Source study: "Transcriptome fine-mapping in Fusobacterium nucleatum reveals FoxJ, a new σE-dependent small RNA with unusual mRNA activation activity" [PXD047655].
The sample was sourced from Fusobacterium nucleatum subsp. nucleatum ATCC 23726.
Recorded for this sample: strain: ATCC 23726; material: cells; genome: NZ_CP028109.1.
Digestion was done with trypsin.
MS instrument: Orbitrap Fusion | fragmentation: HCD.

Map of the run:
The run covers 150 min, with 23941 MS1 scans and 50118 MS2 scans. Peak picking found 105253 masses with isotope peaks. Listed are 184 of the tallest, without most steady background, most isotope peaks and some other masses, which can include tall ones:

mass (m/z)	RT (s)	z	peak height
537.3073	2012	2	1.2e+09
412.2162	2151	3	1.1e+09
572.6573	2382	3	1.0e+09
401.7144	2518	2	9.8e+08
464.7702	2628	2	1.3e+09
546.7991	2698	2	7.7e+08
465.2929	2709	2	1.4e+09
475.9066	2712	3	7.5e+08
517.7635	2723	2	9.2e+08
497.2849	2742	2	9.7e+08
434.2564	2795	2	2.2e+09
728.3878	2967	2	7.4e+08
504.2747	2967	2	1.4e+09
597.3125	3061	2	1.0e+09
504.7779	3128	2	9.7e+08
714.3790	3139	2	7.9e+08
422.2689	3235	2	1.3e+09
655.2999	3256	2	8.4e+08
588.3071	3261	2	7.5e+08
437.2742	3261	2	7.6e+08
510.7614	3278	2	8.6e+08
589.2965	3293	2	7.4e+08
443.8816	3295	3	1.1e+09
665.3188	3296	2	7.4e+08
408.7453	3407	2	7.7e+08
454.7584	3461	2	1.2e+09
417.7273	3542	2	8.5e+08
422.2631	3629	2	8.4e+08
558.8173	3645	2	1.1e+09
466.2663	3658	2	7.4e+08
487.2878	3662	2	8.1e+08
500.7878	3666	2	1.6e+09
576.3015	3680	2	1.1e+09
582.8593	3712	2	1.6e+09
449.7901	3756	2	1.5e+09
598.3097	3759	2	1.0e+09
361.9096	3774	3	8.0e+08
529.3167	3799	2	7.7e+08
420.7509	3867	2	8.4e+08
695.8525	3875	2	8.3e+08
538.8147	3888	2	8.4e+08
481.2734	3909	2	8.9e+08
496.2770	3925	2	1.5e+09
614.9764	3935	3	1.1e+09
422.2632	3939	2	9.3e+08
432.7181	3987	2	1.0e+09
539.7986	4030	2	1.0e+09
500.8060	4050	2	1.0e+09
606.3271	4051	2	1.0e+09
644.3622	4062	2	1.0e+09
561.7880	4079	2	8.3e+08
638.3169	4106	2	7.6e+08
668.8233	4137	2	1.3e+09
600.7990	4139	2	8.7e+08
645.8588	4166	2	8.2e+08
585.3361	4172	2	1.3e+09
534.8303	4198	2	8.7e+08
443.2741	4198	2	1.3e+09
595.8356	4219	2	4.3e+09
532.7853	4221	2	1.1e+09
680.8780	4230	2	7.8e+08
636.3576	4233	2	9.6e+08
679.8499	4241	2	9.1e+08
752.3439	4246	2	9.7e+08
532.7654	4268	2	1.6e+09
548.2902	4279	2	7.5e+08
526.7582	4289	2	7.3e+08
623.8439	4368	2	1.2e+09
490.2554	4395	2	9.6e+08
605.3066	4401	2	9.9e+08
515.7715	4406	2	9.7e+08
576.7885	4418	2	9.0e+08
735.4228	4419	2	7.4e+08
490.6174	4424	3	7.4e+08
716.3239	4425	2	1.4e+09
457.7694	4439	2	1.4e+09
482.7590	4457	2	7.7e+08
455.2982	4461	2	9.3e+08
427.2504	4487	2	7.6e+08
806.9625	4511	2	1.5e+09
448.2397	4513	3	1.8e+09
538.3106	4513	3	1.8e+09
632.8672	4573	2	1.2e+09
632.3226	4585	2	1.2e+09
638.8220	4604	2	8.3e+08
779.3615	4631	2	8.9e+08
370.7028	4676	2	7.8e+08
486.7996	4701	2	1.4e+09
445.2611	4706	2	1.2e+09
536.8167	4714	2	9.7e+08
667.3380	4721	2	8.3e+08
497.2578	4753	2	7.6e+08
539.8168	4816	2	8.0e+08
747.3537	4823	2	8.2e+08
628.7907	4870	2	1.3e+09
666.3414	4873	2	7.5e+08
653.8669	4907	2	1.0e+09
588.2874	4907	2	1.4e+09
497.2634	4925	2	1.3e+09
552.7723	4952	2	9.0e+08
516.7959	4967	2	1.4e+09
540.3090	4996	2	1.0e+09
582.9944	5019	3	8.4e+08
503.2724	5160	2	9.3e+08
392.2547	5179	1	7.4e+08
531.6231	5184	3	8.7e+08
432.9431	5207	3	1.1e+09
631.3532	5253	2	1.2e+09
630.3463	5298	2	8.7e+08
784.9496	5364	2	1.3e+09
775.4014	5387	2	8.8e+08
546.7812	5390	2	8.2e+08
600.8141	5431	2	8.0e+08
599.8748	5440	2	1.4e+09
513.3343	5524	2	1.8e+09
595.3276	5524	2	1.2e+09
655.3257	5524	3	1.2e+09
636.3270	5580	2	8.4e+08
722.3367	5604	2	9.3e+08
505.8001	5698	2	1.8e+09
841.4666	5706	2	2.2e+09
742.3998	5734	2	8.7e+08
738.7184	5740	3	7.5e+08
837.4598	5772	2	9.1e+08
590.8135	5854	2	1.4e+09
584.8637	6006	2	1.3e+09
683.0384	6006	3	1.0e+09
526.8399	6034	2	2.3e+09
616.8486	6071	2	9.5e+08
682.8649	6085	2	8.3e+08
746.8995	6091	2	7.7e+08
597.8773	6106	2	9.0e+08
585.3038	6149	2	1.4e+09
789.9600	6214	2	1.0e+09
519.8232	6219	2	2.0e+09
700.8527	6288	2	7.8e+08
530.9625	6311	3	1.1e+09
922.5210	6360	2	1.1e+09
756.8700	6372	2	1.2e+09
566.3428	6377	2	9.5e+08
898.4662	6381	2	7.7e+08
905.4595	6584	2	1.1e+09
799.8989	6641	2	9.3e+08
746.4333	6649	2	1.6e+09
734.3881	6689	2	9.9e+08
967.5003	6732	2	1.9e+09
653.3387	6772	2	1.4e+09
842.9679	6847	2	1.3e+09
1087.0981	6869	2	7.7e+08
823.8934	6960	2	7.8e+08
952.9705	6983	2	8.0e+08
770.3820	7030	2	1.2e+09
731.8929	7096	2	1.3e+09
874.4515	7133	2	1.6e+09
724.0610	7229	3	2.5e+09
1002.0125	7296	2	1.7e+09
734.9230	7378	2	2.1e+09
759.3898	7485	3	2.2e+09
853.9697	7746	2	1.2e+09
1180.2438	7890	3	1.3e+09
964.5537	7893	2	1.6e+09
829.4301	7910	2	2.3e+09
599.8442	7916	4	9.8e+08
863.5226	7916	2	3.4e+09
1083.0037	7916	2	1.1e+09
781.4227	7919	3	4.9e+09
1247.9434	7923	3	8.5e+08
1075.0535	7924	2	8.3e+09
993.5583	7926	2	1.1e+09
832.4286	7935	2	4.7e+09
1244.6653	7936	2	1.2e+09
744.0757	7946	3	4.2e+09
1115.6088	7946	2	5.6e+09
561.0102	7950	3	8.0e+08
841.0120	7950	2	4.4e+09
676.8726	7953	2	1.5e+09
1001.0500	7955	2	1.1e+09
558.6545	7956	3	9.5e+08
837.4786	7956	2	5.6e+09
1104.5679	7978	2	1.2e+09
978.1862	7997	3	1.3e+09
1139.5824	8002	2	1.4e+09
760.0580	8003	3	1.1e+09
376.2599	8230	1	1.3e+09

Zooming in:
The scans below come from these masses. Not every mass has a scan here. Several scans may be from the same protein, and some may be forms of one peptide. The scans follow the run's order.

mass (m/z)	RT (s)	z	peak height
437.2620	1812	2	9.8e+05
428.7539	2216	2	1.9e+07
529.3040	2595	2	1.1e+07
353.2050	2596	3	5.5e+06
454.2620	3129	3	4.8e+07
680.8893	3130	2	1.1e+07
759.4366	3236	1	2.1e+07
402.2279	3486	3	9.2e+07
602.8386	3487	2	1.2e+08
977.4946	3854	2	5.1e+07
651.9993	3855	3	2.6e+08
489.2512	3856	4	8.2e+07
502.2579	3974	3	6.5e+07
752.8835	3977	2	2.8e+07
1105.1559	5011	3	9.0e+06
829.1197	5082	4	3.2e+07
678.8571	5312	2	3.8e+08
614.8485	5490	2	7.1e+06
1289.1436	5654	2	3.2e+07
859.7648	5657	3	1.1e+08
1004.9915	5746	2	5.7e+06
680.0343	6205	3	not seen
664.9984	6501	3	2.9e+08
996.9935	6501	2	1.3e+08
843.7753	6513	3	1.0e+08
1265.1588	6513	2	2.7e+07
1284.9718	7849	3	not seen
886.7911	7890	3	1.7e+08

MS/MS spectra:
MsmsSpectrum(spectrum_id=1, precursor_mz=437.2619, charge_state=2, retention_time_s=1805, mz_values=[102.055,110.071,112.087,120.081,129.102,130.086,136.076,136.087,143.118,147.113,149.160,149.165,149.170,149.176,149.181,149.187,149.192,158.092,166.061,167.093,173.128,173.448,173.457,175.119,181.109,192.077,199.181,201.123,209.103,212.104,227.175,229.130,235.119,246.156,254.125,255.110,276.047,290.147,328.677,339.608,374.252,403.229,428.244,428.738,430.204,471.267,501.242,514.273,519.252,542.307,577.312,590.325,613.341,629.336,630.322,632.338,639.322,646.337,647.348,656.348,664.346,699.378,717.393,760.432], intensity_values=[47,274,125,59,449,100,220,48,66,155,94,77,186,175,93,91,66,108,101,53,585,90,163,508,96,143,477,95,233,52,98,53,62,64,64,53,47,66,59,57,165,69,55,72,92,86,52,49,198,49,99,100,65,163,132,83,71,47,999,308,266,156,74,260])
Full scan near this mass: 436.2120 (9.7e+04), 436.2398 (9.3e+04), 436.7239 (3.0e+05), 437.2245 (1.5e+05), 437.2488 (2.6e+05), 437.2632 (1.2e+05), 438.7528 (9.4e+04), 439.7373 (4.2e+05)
Explained peaks: 112.087 (imm. R-NH3), 129.102 (y1-H2O), 130.086 (y1-NH3), 147.113 (y1), 199.181 (a2), 201.123 (y2-NH3), 227.175 (b2), 374.252 (y3), 430.204 (GTDR internal), 471.267 (y4-H2O), 590.325 (y5), 629.336 (y6-H2O), 630.322 (y6-NH3), 647.348 (y6), 760.432 (y7)
Potential peptides: {"LLGTDRAK": "firm, 99%"}

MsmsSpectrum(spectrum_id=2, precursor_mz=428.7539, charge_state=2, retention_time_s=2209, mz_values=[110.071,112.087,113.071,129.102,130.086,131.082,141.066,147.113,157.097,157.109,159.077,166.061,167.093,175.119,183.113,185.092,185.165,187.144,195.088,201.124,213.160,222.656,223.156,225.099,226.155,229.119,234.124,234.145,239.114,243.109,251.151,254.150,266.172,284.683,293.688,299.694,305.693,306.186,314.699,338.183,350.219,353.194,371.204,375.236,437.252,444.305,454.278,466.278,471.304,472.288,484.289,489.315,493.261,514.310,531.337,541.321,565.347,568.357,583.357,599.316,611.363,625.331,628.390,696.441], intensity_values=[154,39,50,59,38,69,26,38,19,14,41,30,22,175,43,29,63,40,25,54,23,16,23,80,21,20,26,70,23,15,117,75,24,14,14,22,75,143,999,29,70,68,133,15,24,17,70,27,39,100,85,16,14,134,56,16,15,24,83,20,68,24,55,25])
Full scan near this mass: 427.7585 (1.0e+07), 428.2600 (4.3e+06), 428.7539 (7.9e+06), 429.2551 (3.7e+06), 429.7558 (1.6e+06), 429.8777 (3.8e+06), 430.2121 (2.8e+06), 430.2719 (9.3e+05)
Explained peaks: 112.087 (imm. R-NH3), 157.097 (PS-CO internal), 157.109 (y1-H2O), 175.119 (y1), 185.092 (PS internal), 201.124 (a2), 229.119 (b2), 266.172 (y4++), 305.693 (y5-H2O++), 306.186 (y5-NH3++), 314.699 (y5++), 444.305 (y3), 454.278 (PSIR internal), 514.310 (y4-NH3), 531.337 (y4), 611.363 (y5-NH3), 628.390 (y5)
Potential peptides: {"LDPSIRR": "fair, 75%"}
Looks chimeric with: GTLVLHSK (2+, m/z 427.76): 147.113 (y1), 159.077 (b2), 234.145 (y2), 371.204 (y3), 484.289 (y4), 583.357 (y5), 696.441 (y6)

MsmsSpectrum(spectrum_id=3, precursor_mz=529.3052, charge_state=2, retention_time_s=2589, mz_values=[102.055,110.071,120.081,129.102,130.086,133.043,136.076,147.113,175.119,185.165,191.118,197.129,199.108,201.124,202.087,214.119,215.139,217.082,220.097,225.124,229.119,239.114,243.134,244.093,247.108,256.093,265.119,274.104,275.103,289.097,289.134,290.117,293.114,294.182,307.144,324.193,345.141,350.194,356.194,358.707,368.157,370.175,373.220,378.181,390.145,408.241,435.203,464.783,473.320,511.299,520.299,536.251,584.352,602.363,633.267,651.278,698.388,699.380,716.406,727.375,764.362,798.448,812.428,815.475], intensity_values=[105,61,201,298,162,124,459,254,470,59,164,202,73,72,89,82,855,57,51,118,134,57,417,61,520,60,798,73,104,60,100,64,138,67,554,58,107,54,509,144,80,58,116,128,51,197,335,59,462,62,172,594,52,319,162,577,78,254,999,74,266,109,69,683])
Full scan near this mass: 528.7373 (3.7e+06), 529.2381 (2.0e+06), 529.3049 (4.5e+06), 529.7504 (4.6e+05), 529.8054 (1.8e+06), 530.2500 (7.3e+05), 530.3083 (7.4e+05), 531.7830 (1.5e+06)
Explained peaks: 102.055 (a1), 175.119 (y1), 214.119 (VN internal), 215.139 (a2), 225.124 (b2-H2O), 243.134 (b2), 244.093 (NE internal), 324.193 (b3-H2O), 350.194 (y6-NH3++), 358.707 (y6++), 408.241 (y7++), 464.783 (y8++), 473.320 (y4), 520.299 (parent-H2O++), 584.352 (y5-H2O), 602.363 (y5), 699.380 (y6-NH3), 716.406 (y6), 798.448 (y7-NH3), 815.475 (y7)
Potential peptides: {"ELVNEGLKR": "firm, 99%"}
Looks chimeric with: EYLDTGAC[+57.0215]K (2+, m/z 528.74): 147.113 (y1), 293.114 (b2), 307.144 (y2), 378.181 (y3), 435.203 (y4), 536.251 (y5), 651.278 (y6), 764.362 (y7)

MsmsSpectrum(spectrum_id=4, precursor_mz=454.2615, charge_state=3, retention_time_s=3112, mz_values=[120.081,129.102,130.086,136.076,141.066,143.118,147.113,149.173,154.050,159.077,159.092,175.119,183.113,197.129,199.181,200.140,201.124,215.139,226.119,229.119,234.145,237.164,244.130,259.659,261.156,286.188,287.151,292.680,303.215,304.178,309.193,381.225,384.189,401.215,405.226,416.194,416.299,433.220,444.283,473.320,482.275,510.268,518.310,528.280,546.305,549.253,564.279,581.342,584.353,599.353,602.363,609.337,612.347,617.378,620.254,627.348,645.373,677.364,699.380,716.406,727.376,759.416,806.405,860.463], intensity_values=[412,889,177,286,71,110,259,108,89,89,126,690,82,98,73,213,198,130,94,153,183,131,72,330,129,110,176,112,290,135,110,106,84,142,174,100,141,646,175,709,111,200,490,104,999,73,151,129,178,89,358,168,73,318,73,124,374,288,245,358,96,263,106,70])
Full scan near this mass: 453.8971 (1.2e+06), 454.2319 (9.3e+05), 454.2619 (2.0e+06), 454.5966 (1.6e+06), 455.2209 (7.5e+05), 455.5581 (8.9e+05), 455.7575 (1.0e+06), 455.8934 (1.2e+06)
Relative to scan 3, this peptide measures about 303.17 Da heavier. The peaks in common include scan 3's y1, y4, y5 and y6. Shifted by that mass: that scan's b2 to 546.305 (b4 here).
Explained peaks: 120.081 (imm. F), 175.119 (y1), 200.140 (y3-NH3++), 237.164 (y4++), 286.188 (y2-NH3), 287.151 (b2-NH3), 292.680 (y5-H2O++), 303.215 (y2), 304.178 (b2), 405.226 (a3), 416.194 (b3-NH3), 416.299 (y3), 433.220 (b3), 473.320 (y4), 518.310 (a4), 546.305 (b4), 584.353 (y5-H2O), 602.363 (y5), 617.378 (a5), 645.373 (b5), 699.380 (y6-NH3), 716.406 (y6), 759.416 (b6)
Potential peptides: {"FRELVNEGLKR": "firm, 99%"}

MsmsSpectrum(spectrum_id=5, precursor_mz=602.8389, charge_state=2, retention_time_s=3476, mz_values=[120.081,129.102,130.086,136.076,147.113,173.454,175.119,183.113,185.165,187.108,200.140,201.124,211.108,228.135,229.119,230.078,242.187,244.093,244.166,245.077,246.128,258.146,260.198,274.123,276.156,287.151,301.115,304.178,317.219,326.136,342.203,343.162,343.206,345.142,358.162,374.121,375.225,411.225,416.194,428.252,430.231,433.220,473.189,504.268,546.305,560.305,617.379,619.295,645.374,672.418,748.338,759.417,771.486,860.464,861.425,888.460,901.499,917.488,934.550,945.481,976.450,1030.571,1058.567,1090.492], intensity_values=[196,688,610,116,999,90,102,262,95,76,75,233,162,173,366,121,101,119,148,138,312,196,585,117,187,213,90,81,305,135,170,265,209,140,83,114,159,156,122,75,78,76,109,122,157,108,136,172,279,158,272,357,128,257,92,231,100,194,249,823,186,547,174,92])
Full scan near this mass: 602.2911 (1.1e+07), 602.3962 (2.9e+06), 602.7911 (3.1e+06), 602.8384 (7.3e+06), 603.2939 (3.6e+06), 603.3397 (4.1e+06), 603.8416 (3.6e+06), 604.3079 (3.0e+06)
Relative to scan 4, this peptide measures about 156.10 Da lighter. The peaks in common include scan 4's b2, b3, b4, b5 and b6. Moved by the same mass: scan 4's y2 to 147.113 (y1 here), y3 to 260.198 (y2 here), y4 to 317.219 (y3 here), y6 to 560.305 (y5 here).
Explained peaks: 120.081 (imm. F), 129.102 (y1-H2O), 130.086 (y1-NH3), 147.113 (y1), 242.187 (y2-H2O), 244.093 (NE internal), 260.198 (y2), 287.151 (b2-NH3), 301.115 (NEG internal), 304.178 (b2), 317.219 (y3), 342.203 (ELV internal), 416.194 (b3-NH3), 428.252 (y4-H2O), 433.220 (b3), 546.305 (b4), 560.305 (y5), 617.379 (a5), 645.374 (b5), 759.417 (b6), 860.464 (a7), 888.460 (b7), 901.499 (y8), 917.488 (a8), 945.481 (b8), 1030.571 (a9), 1058.567 (b9)
Potential peptides: {"FRELVNEGLK": "firm, 99%"}
Looks chimeric with: LNDLEDEVEK (2+, m/z 602.29): 228.135 (b2), 276.156 (y2), 343.162 (b3), 375.225 (y3), 504.268 (y4), 619.295 (y5), 748.338 (y6), 861.425 (y7), 976.450 (y8), 1090.492 (y9)

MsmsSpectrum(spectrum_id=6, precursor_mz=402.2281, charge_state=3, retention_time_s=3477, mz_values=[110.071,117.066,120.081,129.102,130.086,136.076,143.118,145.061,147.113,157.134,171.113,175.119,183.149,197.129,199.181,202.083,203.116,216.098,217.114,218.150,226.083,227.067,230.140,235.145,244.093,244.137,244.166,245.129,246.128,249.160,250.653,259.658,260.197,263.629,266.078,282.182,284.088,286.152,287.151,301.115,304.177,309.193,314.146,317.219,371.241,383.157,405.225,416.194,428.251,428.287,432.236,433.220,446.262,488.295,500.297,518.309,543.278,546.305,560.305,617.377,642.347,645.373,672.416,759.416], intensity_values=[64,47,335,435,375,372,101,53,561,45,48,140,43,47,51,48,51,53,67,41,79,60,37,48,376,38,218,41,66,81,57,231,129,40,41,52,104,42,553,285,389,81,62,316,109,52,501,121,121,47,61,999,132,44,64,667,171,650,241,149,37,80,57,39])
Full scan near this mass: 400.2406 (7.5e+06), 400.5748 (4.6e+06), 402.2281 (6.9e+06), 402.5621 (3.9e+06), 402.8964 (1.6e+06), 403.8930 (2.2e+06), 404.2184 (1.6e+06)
Same neutral mass as scan 5, in a different charge state and at about the same time. Recurring here: that scan's b3, b4, b5, b6, y1, y2, y3 and y5.
Explained peaks: 120.081 (imm. F), 129.102 (y1-H2O), 130.086 (y1-NH3), 143.118 (GL-CO internal), 147.113 (y1), 171.113 (GL internal), 216.098 (NE-CO internal), 217.114 (b3++), 226.083 (NE-H2O internal), 244.093 (NE internal), 260.197 (y2), 286.152 (RE internal), 287.151 (b2-NH3), 301.115 (NEG internal), 304.177 (b2), 317.219 (y3), 405.225 (a3), 416.194 (b3-NH3), 428.251 (y4-H2O), 433.220 (b3), 446.262 (y4), 518.309 (a4), 543.278 (y5-NH3), 546.305 (b4), 560.305 (y5), 617.377 (a5), 642.347 (y6-NH3), 645.373 (b5), 759.416 (b6)
Potential peptides: {"FRELVNEGLK": "firm, 99%"}

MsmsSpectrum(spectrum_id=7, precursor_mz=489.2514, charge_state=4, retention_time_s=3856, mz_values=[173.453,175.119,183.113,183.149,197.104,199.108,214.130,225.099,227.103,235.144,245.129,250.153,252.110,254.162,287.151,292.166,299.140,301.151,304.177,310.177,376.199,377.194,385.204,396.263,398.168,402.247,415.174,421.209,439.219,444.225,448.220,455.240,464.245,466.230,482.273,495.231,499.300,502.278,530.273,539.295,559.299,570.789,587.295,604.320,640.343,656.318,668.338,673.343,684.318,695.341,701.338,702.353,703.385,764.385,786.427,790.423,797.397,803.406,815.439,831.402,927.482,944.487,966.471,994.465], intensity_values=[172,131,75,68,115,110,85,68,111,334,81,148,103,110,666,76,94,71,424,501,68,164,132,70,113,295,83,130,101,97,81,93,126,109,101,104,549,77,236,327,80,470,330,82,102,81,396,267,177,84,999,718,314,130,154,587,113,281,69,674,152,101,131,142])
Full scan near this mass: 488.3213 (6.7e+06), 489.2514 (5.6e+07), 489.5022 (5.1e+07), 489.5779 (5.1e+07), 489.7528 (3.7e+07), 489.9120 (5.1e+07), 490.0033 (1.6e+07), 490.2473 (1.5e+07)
Explained peaks: 287.151 (b2-NH3), 292.166 (y2-H2O), 304.177 (b2), 310.177 (y2), 377.194 (YGR internal), 398.168 (PEGN internal), 421.209 (y3-H2O), 439.219 (y3), 448.220 (GNIY internal), 482.273 (RPID internal), 502.278 (a4), 530.273 (b4), 559.299 (a5), 570.789 (y9++), 587.295 (b5), 673.343 (a6), 684.318 (b6-NH3), 701.338 (b6), 764.385 (y6), 797.397 (b7-NH3)
Potential peptides: {"FRPEGNIYGRPIDEYK": "firm, 99%"}
Looks chimeric with: VYYNHSGFPGGIR (3+, m/z 489.58): 175.119 (y1), 402.247 (y4), 499.300 (y5), 790.423 (y8), 927.482 (y9)

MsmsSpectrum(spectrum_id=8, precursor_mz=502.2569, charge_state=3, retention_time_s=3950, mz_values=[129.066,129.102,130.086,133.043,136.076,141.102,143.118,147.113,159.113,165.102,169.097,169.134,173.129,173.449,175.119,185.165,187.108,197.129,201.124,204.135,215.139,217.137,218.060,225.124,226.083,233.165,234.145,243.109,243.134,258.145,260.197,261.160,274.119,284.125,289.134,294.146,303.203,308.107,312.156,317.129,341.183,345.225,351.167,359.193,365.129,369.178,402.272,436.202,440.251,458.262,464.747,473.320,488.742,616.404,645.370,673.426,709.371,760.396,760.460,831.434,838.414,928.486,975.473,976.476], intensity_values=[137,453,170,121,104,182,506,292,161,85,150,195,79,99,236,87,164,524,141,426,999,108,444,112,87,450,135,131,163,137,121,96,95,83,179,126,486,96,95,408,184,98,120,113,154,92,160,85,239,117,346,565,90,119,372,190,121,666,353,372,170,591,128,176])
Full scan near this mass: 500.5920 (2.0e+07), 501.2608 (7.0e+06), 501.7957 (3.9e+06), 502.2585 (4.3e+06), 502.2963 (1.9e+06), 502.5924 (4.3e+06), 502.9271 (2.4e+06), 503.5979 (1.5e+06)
Explained peaks: 129.102 (y1-H2O), 130.086 (y1-NH3), 133.043 (imm. C(cam)), 147.113 (y1), 187.108 (y2-NH3), 204.135 (y2), 233.165 (a2), 261.160 (b2), 284.125 (PAD internal), 317.129 (C[+57.0215]GV internal), 365.129 (FC[+57.0215]G internal), 464.747 (y9++), 473.320 (y4), 645.370 (y6), 760.396 (y7), 831.434 (y8), 928.486 (y9)
Potential peptides: {"LFC[+57.0215]GVPADGDLRGK": "firm, 99%"}

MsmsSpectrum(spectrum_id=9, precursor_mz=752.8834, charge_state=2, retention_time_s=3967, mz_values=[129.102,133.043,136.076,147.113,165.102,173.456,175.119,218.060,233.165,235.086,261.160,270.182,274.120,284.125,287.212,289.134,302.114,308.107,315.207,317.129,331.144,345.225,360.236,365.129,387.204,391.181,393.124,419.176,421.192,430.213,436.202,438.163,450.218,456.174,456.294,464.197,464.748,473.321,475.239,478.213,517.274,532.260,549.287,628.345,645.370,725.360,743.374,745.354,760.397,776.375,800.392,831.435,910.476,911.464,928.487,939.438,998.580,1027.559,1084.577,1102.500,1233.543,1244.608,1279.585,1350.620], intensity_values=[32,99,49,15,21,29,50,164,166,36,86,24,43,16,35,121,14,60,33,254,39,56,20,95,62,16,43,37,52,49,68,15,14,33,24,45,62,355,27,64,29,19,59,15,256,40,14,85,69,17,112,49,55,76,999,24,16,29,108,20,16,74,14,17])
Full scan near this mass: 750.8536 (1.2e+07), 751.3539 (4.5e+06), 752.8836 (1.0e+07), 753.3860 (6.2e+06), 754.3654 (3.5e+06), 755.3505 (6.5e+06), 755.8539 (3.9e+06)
Same neutral mass as scan 8, in a different charge state and at about the same time. Recurring here: that scan's b2, y1, y4, y6, y7, y8, y9 and y9++.
Explained peaks: 129.102 (y1-H2O), 133.043 (imm. C(cam)), 147.113 (y1), 218.060 (C[+57.0215]G internal), 233.165 (a2), 261.160 (b2), 284.125 (PAD internal), 308.107 (FC[+57.0215] internal), 317.129 (C[+57.0215]GV internal), 360.236 (y3), 365.129 (FC[+57.0215]G internal), 421.192 (b3), 450.218 (a4), 456.174 (PADGD internal), 456.294 (y4-NH3), 464.197 (FC[+57.0215]GV internal), 464.748 (y9++), 473.321 (y4), 478.213 (b4), 628.345 (y6-NH3), 645.370 (y6), 743.374 (y7-NH3), 760.397 (y7), 831.435 (y8), 910.476 (y9-H2O), 911.464 (y9-NH3), 928.487 (y9), 1027.559 (y10), 1084.577 (y11), 1244.608 (y12)
Potential peptides: {"LFC[+57.0215]GVPADGDLRGK": "firm, 99%"}

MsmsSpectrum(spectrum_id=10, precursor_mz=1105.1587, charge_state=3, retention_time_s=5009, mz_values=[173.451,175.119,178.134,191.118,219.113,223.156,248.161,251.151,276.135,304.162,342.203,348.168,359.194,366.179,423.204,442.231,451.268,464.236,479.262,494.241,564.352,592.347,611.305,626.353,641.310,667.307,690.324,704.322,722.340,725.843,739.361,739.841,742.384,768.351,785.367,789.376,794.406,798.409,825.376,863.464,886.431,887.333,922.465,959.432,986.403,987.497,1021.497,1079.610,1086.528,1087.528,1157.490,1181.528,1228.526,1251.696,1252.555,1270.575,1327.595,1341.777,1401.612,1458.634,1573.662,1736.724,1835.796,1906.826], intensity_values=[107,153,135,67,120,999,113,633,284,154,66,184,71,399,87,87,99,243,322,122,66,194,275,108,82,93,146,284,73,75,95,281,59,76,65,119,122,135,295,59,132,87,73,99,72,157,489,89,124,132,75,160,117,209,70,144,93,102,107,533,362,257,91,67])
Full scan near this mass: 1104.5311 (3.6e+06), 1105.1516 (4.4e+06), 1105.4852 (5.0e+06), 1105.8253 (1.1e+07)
Explained peaks: 175.119 (y1), 223.156 (a2), 251.151 (b2), 304.162 (y2), 342.203 (IDL internal), 348.168 (b3-H2O), 366.179 (b3), 442.231 (PVGTS internal), 451.268 (a4), 479.262 (b4), 564.352 (a5), 592.347 (b5), 667.307 (y5), 704.322 (b12++), 739.841 (b13++), 768.351 (y6), 789.376 (b14++), 794.406 (b7), 825.376 (y7), 922.465 (b8), 1021.497 (y9), 1181.528 (y10), 1252.555 (b11-H2O), 1270.575 (b11), 1401.612 (y12), 1458.634 (y13), 1573.662 (y14), 1736.724 (y15), 1835.796 (y16), 1906.826 (y17)
Potential peptides: {"HIDLLSDQTSC[+57.0215]HAVYDGGYC[+57.0215]PVGTSFEER": "firm, 99%"}

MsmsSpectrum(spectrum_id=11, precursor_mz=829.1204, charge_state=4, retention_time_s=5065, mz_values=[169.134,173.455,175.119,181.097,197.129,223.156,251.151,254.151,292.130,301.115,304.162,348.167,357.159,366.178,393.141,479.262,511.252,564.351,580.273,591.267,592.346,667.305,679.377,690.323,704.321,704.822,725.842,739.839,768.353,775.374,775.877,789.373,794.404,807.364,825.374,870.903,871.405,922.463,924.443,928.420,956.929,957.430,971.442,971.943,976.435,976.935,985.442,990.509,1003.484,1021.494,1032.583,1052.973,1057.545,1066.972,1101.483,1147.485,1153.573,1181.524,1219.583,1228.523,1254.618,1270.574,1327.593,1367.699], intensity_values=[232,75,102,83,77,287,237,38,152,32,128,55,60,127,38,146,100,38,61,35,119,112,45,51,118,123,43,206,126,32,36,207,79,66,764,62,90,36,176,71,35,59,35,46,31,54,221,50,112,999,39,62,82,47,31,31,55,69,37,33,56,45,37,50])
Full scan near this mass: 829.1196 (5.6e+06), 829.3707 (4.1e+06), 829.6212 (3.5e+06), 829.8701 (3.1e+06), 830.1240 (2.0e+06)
Same neutral mass as scan 10, at another charge. Recurring here: scan 10's b14++, y1, y2, y5, y6, y7, y9 and y10.
Explained peaks: 169.134 (PV-CO internal), 175.119 (y1), 197.129 (PV internal), 223.156 (a2), 251.151 (b2), 254.151 (PVG internal), 304.162 (y2), 348.167 (b3-H2O), 357.159 (C[+57.0215]PV internal), 366.178 (b3), 393.141 (YDGG internal), 479.262 (b4), 511.252 (y9++), 564.351 (a5), 580.273 (y4), 591.267 (y10++), 592.346 (b5), 667.305 (y5), 679.377 (b6), 704.321 (b12++), 704.822 (b12++ M+1), 739.839 (b13++), 768.353 (y6), 789.373 (b14++), 794.404 (b7), 807.364 (y7-H2O), 825.374 (y7), 870.903 (b15++), 871.405 (b15++ M+1), 922.463 (b8), 924.443 (y8), 928.420 (b16++), 956.929 (b17++), 957.430 (b17++ M+1), 976.435 (b18-H2O++), 976.935 (b18-NH3++), 985.442 (b18++), 1003.484 (y9-H2O), 1021.494 (y9), 1066.972 (b19++), 1181.524 (y10), 1270.574 (b11)
Potential peptides: {"HIDLLSDQTSC[+57.0215]HAVYDGGYC[+57.0215]PVGTSFEER": "firm, 99%"}
Looks chimeric with: YQLTYAEDSINLTK (2+, m/z 829.92): 292.130 (b2), 990.509 (y9), 1153.573 (y10), 1254.618 (y11), 1367.699 (y12)

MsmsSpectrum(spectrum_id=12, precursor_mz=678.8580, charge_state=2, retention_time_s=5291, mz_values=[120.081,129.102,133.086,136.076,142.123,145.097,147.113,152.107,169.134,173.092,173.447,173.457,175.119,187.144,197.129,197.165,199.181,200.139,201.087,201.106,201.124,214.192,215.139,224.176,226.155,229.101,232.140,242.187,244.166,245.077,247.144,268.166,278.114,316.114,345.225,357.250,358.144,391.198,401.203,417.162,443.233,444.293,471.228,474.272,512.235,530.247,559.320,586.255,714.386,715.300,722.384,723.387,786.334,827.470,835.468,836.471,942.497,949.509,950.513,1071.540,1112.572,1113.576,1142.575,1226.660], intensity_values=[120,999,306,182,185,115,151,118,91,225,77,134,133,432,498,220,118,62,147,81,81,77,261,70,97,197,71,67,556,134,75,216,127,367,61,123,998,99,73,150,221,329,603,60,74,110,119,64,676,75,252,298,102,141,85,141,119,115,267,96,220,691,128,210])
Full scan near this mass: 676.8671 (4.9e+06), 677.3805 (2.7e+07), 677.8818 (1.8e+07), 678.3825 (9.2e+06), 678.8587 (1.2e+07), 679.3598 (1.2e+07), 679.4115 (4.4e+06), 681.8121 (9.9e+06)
Explained peaks: 129.102 (y1-H2O), 147.113 (y1), 187.144 (a2), 197.129 (b2-H2O), 215.139 (b2), 226.155 (y2-H2O), 244.166 (y2), 268.166 (b3-H2O), 316.114 (AED internal), 357.250 (y3), 358.144 (PME internal), 417.162 (TAED internal), 471.228 (IPME internal), 512.235 (b5-H2O), 530.247 (b5), 714.386 (y6), 827.470 (y7), 942.497 (y8), 1071.540 (y9), 1142.575 (y10)
Potential peptides: {"LTAEDIPMEIPK": "firm, 99%"}
Looks chimeric with: KIYNIYDVIGR (2+, m/z 677.38): 175.119 (y1), 232.140 (y2), 242.187 (b2), 345.225 (y3), 444.293 (y4), 559.320 (y5), 722.384 (y6), 835.468 (y7), 949.509 (y8), 1112.572 (y9)

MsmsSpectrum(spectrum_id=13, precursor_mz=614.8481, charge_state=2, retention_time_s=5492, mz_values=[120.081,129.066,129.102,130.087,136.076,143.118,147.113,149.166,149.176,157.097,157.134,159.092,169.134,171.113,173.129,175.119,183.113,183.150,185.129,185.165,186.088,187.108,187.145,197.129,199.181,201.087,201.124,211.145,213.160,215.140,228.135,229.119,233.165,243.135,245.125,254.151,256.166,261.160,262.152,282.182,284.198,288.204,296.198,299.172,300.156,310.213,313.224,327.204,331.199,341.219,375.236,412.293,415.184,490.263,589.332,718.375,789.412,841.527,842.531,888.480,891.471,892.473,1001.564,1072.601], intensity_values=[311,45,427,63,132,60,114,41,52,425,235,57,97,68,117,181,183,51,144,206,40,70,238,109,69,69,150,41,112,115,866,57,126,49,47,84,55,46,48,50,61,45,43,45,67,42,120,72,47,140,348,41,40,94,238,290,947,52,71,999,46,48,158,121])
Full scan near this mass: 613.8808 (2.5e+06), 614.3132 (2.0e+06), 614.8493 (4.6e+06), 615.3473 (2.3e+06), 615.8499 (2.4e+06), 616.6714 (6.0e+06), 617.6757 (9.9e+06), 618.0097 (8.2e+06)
Explained peaks: 129.102 (a2), 143.118 (VA-CO internal), 157.097 (b2), 157.134 (AI-CO internal), 171.113 (VA internal), 173.129 (LS-CO internal), 175.119 (y1), 183.113 (LS-H2O internal), 185.129 (AI internal), 185.165 (IV-CO internal), 201.087 (AE internal), 201.124 (LS internal), 213.160 (IV internal), 228.135 (b3), 229.119 (EV internal), 245.125 (y2-NH3), 262.152 (y2), 284.198 (VAI internal), 300.156 (VAE internal), 313.224 (a4), 341.219 (b4), 375.236 (y3), 415.184 (AEVD internal), 490.263 (y4), 589.332 (y5), 718.375 (y6), 789.412 (y7), 888.480 (y8), 1001.564 (y9), 1072.601 (y10)
Potential peptides: {"GVAIVAEVDLSR": "firm, 99%"}

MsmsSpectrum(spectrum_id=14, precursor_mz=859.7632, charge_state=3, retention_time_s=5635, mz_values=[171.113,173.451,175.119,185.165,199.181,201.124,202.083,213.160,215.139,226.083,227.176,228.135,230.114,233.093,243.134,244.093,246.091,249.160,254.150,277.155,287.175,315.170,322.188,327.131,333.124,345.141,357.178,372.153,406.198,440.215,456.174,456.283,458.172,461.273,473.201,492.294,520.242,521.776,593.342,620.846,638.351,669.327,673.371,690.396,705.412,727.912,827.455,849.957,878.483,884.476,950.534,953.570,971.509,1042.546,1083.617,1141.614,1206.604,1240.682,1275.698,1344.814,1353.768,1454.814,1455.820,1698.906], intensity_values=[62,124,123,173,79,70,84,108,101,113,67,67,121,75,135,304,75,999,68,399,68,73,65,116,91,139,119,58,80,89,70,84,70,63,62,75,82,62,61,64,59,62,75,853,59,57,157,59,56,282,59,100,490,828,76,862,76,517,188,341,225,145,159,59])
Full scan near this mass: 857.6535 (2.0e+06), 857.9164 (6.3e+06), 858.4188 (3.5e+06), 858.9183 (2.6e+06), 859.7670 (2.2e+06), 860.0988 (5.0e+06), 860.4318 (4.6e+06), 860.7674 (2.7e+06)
Explained peaks: 171.113 (VA internal), 175.119 (y1), 185.165 (LV-CO internal), 213.160 (LV internal), 215.139 (TL internal), 226.083 (EN-H2O internal), 230.114 (TQ internal), 243.134 (LE internal), 244.093 (EN internal), 246.091 (NM internal), 249.160 (a2), 277.155 (b2), 322.188 (y2), 327.131 (TQD-H2O internal), 345.141 (TQD internal), 357.178 (LEN internal), 372.153 (QDQ internal), 406.198 (b3), 473.201 (TQDQ internal), 492.294 (y4), 520.242 (b4), 521.776 (y10++), 593.342 (y5), 620.846 (y12++), 673.371 (y6-NH3), 690.396 (y6), 727.912 (y14++), 827.455 (y7), 884.476 (y8), 971.509 (y9), 1042.546 (y10), 1141.614 (y11), 1240.682 (y12), 1353.768 (y13), 1454.814 (y14), 1455.820 (y14 M+1)
Potential peptides: {"YLENMTQDQTLVVASGHPTGLFR": "firm, 99%"}

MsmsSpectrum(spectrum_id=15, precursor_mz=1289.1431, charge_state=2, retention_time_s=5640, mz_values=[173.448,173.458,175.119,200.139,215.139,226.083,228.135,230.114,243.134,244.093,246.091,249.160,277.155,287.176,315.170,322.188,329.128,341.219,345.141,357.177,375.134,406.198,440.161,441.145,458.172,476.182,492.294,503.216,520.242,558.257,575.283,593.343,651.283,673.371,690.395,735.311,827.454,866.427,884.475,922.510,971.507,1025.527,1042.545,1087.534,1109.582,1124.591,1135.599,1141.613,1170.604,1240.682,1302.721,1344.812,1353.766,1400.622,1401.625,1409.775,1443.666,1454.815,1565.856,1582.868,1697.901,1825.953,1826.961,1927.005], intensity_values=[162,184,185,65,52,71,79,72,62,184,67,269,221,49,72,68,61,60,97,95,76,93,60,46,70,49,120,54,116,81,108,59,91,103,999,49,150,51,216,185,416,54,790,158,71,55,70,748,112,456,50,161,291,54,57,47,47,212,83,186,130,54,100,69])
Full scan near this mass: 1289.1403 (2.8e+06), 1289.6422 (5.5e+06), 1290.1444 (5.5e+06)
Same neutral mass as scan 14, at another charge and at about the same time. Recurring here: that scan's y7, y8, y9, y10, y11, y12, y13 and y14.
Explained peaks: 175.119 (y1), 215.139 (TL internal), 226.083 (EN-H2O internal), 230.114 (TQ internal), 243.134 (LE internal), 244.093 (EN internal), 246.091 (NM internal), 249.160 (a2), 277.155 (b2), 322.188 (y2), 345.141 (TQD internal), 357.177 (LEN internal), 375.134 (ENM internal), 406.198 (b3), 476.182 (ENMT internal), 492.294 (y4), 503.216 (b4-NH3), 520.242 (b4), 593.343 (y5), 651.283 (b5), 673.371 (y6-NH3), 690.395 (y6), 827.454 (y7), 884.475 (y8), 971.507 (y9), 1025.527 (y10-NH3), 1042.545 (y10), 1124.591 (y11-NH3), 1141.613 (y11), 1240.682 (y12), 1353.766 (y13), 1454.815 (y14), 1565.856 (y15-NH3), 1582.868 (y15), 1697.901 (y16), 1825.953 (y17), 1826.961 (y17 M+1), 1927.005 (y18)
Potential peptides: {"YLENMTQDQTLVVASGHPTGLFR": "firm, 99%"}

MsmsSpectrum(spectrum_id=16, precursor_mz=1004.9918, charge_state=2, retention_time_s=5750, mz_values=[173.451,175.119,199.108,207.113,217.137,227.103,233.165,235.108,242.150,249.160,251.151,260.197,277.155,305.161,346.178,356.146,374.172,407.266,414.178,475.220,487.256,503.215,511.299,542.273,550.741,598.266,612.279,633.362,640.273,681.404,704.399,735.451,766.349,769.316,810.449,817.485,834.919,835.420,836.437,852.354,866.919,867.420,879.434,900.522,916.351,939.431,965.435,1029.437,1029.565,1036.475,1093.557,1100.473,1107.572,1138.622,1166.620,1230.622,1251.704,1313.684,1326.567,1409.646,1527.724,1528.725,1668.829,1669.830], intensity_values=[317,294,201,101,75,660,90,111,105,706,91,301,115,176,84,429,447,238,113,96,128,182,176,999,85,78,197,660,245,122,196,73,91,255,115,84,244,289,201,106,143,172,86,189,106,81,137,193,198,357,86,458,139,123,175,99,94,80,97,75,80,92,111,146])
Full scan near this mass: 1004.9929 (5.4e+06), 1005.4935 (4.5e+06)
Explained peaks: 249.160 (a2), 260.197 (y2), 277.155 (b2), 356.146 (PEE internal), 374.172 (PEF internal), 407.266 (y3), 414.178 (EFH internal), 487.256 (PEFL internal), 503.215 (PEEF internal), 633.362 (y5), 640.273 (PEEFH internal), 704.399 (y6), 769.316 (PEEFHE internal), 817.485 (y7), 834.919 (y14-CH4SO++), 835.420 (y14-CH4SO++ M+1), 866.919 (y14++), 867.420 (y14++ M+1), 900.522 (y8-CH4SO), 1029.565 (y9-CH4SO), 1093.557 (y9), 1166.620 (y10-CH4SO), 1230.622 (y10), 1313.684 (y11-CH4SO), 1668.829 (y14-CH4SO), 1669.830 (y14-CH4SO M+1)
Potential peptides: {"YIPEEFHEM[+15.9949]LAPEFLK": "firm, 99%"}

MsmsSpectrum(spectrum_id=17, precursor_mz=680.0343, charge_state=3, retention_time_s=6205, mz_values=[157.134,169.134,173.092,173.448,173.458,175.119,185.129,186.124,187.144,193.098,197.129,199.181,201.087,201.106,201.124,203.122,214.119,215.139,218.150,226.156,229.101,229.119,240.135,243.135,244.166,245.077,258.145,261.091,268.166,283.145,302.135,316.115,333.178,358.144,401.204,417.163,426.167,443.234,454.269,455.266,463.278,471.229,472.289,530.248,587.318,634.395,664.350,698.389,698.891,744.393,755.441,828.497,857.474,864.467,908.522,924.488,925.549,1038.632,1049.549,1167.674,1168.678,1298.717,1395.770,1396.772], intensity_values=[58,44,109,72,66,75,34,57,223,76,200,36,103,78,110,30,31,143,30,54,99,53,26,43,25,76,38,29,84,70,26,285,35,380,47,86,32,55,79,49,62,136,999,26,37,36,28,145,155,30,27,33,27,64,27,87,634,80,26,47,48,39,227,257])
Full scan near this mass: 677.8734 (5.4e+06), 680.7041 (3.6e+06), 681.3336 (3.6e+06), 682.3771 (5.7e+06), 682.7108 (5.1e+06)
Compared with scan 12, this peptide measures about 681.38 Da heavier. The peaks in common include scan 12's b2 and b5. Moved by the same mass: that scan's y1 to 828.497 (y7 here), y2 to 925.549 (y8 here), y3 to 1038.632 (y9 here), y6 to 1395.770 (y12 here).
Explained peaks: 173.092 (TA internal), 175.119 (y1), 187.144 (a2), 197.129 (b2-H2O), 201.087 (AE internal), 201.106 (PM-CO internal), 201.124 (SI internal), 215.139 (b2), 226.156 (PK internal), 229.101 (PM internal), 229.119 (DI internal), 243.135 (EI internal), 245.077 (ED internal), 261.091 (ME internal), 268.166 (b3-H2O), 302.135 (TAE internal), 316.115 (AED internal), 358.144 (PME internal), 417.163 (TAED internal), 454.269 (PKLD internal), 455.266 (y4-NH3), 463.278 (y8++), 471.229 (IPME internal), 472.289 (y4), 530.248 (b5), 587.318 (y5), 698.389 (y12++), 698.891 (y12++ M+1), 828.497 (y7), 908.522 (y8-NH3), 925.549 (y8), 1038.632 (y9), 1167.674 (y10), 1168.678 (y10 M+1), 1298.717 (y11), 1395.770 (y12), 1396.772 (y12 M+1)
Potential peptides: {"LTAEDIPMEIPKLDPSIR": "firm, 99%"}

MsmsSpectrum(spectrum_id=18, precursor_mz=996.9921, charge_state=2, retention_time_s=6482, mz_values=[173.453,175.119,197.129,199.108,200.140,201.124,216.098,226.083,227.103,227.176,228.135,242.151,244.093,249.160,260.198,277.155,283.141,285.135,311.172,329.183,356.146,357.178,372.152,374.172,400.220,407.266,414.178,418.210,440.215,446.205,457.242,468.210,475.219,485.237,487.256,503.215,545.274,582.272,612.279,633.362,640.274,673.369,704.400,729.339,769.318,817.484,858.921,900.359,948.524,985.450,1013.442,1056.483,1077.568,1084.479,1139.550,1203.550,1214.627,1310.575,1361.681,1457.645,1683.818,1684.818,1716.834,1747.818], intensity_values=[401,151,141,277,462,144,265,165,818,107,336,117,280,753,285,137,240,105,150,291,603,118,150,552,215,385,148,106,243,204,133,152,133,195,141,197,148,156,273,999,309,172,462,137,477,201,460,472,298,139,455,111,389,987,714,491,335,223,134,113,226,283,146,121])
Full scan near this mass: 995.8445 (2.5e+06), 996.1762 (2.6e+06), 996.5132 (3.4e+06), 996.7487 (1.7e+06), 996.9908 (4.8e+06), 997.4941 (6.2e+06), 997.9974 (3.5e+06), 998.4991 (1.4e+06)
Against scan 16, the neutral mass is about 16.00 Da lighter. Shared peaks include scan 16's b2, y2, y3, y5, y6 and y7. Moved by the same mass, divided by the ion's charge: scan 16's y9 to 1077.568, y10 to 1214.627, y14++ to 858.921.
Explained peaks: 249.160 (a2), 260.198 (y2), 277.155 (b2), 356.146 (PEE internal), 374.172 (PEF internal), 407.266 (y3), 414.178 (EFH internal), 485.237 (b4-H2O), 487.256 (PEFL internal), 503.215 (PEEF internal), 633.362 (y5), 640.274 (PEEFH internal), 704.400 (y6), 729.339 (b12++), 769.318 (PEEFHE internal), 817.484 (y7), 858.921 (y14++), 948.524 (y8), 1077.568 (y9), 1214.627 (y10), 1716.834 (y14)
Potential peptides: {"YIPEEFHEMLAPEFLK": "firm, 99%"}

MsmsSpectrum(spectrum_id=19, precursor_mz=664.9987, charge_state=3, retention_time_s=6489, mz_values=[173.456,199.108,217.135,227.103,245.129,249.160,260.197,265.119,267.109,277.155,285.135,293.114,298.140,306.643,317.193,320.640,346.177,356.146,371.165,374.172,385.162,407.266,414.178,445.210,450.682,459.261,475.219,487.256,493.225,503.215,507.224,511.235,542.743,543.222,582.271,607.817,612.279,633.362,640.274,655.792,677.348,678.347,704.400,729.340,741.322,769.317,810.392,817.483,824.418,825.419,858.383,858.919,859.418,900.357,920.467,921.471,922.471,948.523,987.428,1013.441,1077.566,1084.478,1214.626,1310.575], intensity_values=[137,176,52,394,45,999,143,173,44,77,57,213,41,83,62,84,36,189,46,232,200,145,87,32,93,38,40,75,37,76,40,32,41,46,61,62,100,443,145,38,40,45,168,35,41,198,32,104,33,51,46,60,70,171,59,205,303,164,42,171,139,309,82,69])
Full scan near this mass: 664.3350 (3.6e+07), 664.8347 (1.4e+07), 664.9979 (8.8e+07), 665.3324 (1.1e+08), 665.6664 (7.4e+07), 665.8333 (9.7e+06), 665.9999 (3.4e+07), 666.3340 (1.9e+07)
The same neutral mass as scan 18, at another charge and at about the same time. Shared peaks include that scan's y3, y5, y6, y7, y8, y9, y10 and y14++.
Explained peaks: 249.160 (a2), 260.197 (y2), 277.155 (b2), 298.140 (APE internal), 356.146 (PEE internal), 374.172 (EML internal), 407.266 (y3), 414.178 (EFH internal), 445.210 (EMLA internal), 487.256 (PEFL internal), 503.215 (PEEF internal), 511.235 (HEML internal), 543.222 (EEFH internal), 607.817 (y10++), 633.362 (y5), 640.274 (PEEFH internal), 704.400 (y6), 729.340 (b12++), 769.317 (PEEFHE internal), 810.392 (y13++), 817.483 (y7), 858.919 (y14++), 859.418 (y14++ M+1), 948.523 (y8), 1077.566 (y9), 1214.626 (y10)
Potential peptides: {"YIPEEFHEMLAPEFLK": "firm, 99%"}

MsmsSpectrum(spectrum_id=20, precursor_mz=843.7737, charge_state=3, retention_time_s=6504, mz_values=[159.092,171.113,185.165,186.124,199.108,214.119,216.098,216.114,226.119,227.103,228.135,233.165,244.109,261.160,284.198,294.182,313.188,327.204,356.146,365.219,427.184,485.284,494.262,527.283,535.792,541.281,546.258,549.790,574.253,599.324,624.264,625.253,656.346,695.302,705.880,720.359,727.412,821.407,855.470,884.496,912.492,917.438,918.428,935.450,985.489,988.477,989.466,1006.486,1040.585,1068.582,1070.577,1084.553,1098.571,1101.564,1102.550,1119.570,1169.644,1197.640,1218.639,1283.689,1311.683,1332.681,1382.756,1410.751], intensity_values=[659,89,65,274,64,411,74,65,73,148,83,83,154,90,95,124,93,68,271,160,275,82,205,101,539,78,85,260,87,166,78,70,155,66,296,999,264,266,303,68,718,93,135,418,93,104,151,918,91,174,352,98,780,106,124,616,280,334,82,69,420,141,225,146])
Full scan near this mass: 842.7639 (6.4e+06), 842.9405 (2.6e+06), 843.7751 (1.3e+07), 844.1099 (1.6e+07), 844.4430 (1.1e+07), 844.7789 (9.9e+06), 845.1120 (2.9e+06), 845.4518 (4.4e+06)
Explained peaks: 159.092 (imm. W), 171.113 (TP-CO internal), 186.124 (VN-CO internal), 199.108 (TP internal), 214.119 (VN internal), 216.098 (NT internal), 216.114 (GW-CO internal), 227.103 (PE internal), 228.135 (b2), 244.109 (GW internal), 284.198 (VIA internal), 294.182 (y2), 313.188 (VNV internal), 327.204 (NVI internal), 356.146 (PEE internal), 365.219 (y3), 427.184 (PEEA internal), 485.284 (b4), 494.262 (y4), 541.281 (b9-NH3++), 549.790 (b9++), 574.253 (PEEAF internal), 599.324 (b10++), 656.346 (b11++), 705.880 (b12++), 720.359 (y6), 727.412 (b6), 821.407 (y7), 855.470 (b7), 884.496 (a8), 912.492 (b8), 917.438 (y8-H2O), 918.428 (y8-NH3), 935.450 (y8), 988.477 (y9-H2O), 989.466 (y9-NH3), 1006.486 (y9), 1070.577 (a9), 1098.571 (b9), 1101.564 (y10-H2O), 1102.550 (y10-NH3), 1119.570 (y10), 1169.644 (a10), 1197.640 (b10), 1218.639 (y11), 1283.689 (a11), 1311.683 (b11), 1332.681 (y12), 1382.756 (a12), 1410.751 (b12)
Potential peptides: {"INTRLEQGWVNVIANTPEEAFK": "firm, 99%"}

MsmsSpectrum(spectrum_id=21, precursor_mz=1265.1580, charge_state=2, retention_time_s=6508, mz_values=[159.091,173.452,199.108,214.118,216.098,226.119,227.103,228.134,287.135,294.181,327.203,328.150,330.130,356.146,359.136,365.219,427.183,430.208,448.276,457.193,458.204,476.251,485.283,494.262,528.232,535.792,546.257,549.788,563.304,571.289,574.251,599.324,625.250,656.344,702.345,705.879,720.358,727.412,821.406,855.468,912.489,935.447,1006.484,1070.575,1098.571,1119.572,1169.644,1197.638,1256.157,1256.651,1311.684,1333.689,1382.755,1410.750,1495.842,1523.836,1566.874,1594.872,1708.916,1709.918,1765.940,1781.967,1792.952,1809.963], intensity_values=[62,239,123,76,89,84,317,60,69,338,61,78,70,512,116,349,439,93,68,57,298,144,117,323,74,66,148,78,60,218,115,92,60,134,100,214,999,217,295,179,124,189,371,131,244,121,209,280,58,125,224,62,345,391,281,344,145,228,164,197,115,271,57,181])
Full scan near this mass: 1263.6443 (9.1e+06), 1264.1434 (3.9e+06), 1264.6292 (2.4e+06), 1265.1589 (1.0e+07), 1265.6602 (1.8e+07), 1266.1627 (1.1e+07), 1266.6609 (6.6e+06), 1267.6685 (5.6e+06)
Same neutral mass as scan 20, in a different charge state and at about the same time. The peaks in common include scan 20's y2, y3, y4, y6, y7, y8, y9 and y10.
Explained peaks: 159.091 (imm. W), 199.108 (TP internal), 214.118 (VN internal), 216.098 (NT internal), 227.103 (PE internal), 228.134 (b2), 287.135 (ANT internal), 294.181 (y2), 327.203 (NVI internal), 328.150 (TPE internal), 330.130 (EEA internal), 356.146 (PEE internal), 365.219 (y3), 427.183 (PEEA internal), 457.193 (TPEE internal), 476.251 (y4-H2O), 485.283 (b4), 494.262 (y4), 574.251 (PEEAF internal), 656.344 (b11++), 702.345 (y6-H2O), 705.879 (b12++), 720.358 (y6), 727.412 (b6), 821.406 (y7), 855.468 (b7), 912.489 (b8), 935.447 (y8), 1006.484 (y9), 1070.575 (a9), 1098.571 (b9), 1119.572 (y10), 1169.644 (a10), 1197.638 (b10), 1256.157 (parent-H2O++), 1256.651 (parent-NH3++), 1311.684 (b11), 1382.755 (a12), 1410.750 (b12), 1495.842 (a13), 1523.836 (b13), 1566.874 (a14), 1594.872 (b14), 1708.916 (b15), 1709.918 (b15 M+1), 1781.967 (a16), 1809.963 (b16)
Potential peptides: {"INTRLEQGWVNVIANTPEEAFK": "firm, 99%"}

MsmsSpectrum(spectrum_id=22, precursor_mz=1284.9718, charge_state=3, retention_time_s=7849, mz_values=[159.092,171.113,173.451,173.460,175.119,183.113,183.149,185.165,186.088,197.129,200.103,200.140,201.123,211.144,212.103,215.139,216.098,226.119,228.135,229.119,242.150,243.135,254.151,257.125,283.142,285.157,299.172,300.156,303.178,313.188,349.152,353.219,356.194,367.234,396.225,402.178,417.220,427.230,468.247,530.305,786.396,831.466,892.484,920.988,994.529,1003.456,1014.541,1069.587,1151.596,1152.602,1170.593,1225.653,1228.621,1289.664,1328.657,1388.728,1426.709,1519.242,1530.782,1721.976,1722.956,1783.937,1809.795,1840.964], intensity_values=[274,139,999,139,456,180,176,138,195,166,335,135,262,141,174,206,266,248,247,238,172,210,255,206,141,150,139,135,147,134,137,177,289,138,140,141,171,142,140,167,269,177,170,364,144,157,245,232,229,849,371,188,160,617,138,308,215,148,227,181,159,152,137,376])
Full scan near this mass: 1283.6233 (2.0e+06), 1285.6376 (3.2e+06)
Explained peaks: 159.092 (imm. W), 175.119 (y1), 186.088 (AGG internal), 200.103 (b3), 228.135 (GVA internal), 242.150 (AIG internal), 283.142 (GPQ internal), 285.157 (VAN internal), 299.172 (QGI internal), 303.178 (y3), 313.188 (b4), 349.152 (ANY internal), 356.194 (LNAG internal), 396.225 (IGPQ internal), 417.220 (y4), 530.305 (y5), 831.466 (y8), 892.484 (y17++), 920.988 (y18++), 994.529 (y9), 1152.602 (y11), 1289.664 (y12), 1388.728 (y13), 1783.937 (y17), 1840.964 (y18)
Potential peptides: {"GAAIGVANYGQMTAGGWMYIGPQGIVHGTYSTILNAGR": "good, 90%"}

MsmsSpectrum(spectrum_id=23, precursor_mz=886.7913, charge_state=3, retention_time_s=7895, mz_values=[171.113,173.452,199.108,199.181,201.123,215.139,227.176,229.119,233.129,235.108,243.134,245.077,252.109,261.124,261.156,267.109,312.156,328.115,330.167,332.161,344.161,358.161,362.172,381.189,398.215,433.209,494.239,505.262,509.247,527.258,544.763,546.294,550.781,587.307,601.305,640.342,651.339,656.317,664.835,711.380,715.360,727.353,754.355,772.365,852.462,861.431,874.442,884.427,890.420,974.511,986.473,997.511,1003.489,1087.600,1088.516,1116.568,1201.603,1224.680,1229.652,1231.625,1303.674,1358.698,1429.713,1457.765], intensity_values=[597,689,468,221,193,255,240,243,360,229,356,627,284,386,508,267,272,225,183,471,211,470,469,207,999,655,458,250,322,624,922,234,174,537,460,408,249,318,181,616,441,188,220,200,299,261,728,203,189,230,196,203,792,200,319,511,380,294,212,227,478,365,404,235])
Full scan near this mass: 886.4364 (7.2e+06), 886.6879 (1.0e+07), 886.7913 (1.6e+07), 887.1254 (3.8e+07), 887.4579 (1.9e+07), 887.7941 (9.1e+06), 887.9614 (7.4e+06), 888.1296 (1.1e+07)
Explained peaks: 171.113 (a2), 199.108 (b2), 199.181 (IL-CO internal), 201.123 (VE-CO internal), 215.139 (EI-CO internal), 227.176 (IL internal), 229.119 (VE internal), 233.129 (PY-CO internal), 235.108 (YA internal), 243.134 (EI internal), 252.109 (HN internal), 261.124 (PY internal), 261.156 (y2), 267.109 (EH internal), 332.161 (PYA internal), 344.161 (b3-H2O), 362.172 (b3), 381.189 (y3-NH3), 398.215 (y3), 433.209 (b4), 494.239 (IEHN internal), 509.247 (y4-H2O), 527.258 (y4), 544.763 (b10++), 546.294 (b5), 601.305 (b11++), 640.342 (y5), 711.380 (y6), 715.360 (b13++), 874.442 (y7), 1003.489 (y8), 1088.516 (b10), 1116.568 (y9), 1201.603 (b11), 1229.652 (y10), 1358.698 (y11), 1429.713 (b13), 1457.765 (y12)
Potential peptides: {"TPYAIAYHGNIVEILEYAIEHNK": "firm, 99%"}

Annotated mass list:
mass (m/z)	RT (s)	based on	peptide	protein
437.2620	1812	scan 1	LLGTDRAK	hutU
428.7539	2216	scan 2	LDPSIRR (uncertain)	hutU, if the peptide is right
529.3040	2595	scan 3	ELVNEGLKR	hutU
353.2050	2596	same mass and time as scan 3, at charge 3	ELVNEGLKR	hutU
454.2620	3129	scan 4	FRELVNEGLKR	hutU
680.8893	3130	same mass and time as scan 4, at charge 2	FRELVNEGLKR	hutU
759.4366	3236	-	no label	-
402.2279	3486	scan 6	FRELVNEGLK	hutU
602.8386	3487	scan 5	FRELVNEGLK	hutU
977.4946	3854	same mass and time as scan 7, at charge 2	FRPEGNIYGRPIDEYK	hutU
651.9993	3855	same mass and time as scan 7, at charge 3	FRPEGNIYGRPIDEYK	hutU
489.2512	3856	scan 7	FRPEGNIYGRPIDEYK	hutU
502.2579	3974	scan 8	LFC[+57.0215]GVPADGDLRGK	hutU
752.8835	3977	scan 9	LFC[+57.0215]GVPADGDLRGK	hutU
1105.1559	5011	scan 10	HIDLLSDQTSC[+57.0215]HAVYDGGYC[+57.0215]PVGTSFEER	hutU
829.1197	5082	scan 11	HIDLLSDQTSC[+57.0215]HAVYDGGYC[+57.0215]PVGTSFEER	hutU
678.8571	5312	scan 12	LTAEDIPMEIPK	hutU
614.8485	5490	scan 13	GVAIVAEVDLSR	hutU
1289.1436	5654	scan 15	YLENMTQDQTLVVASGHPTGLFR	hutU
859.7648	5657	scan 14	YLENMTQDQTLVVASGHPTGLFR	hutU
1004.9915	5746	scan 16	YIPEEFHEM[+15.9949]LAPEFLK	hutU
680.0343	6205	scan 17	LTAEDIPMEIPKLDPSIR	hutU
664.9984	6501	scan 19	YIPEEFHEMLAPEFLK	hutU
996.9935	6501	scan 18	YIPEEFHEMLAPEFLK	hutU
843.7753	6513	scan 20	INTRLEQGWVNVIANTPEEAFK	hutU
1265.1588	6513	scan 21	INTRLEQGWVNVIANTPEEAFK	hutU
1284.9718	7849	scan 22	GAAIGVANYGQMTAGGWMYIGPQGIVHGTYSTILNAGR	hutU
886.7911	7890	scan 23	TPYAIAYHGNIVEILEYAIEHNK	hutU

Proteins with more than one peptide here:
- Scans 1, 3, 4, 5, 6, 7, 8, 9, 10, 11, 12, 13, 14, 15, 16, 17, 18, 19, 20, 21, 22 and 23: 15 peptides of Urocanate hydratase (hutU, D5RDU2). These scans cover residues 15-32, 56-71, 84-99, 149-171, 199-250, 273-306, 316-367 and 370-388 of its 673 residues. Scan 2 may belong here too.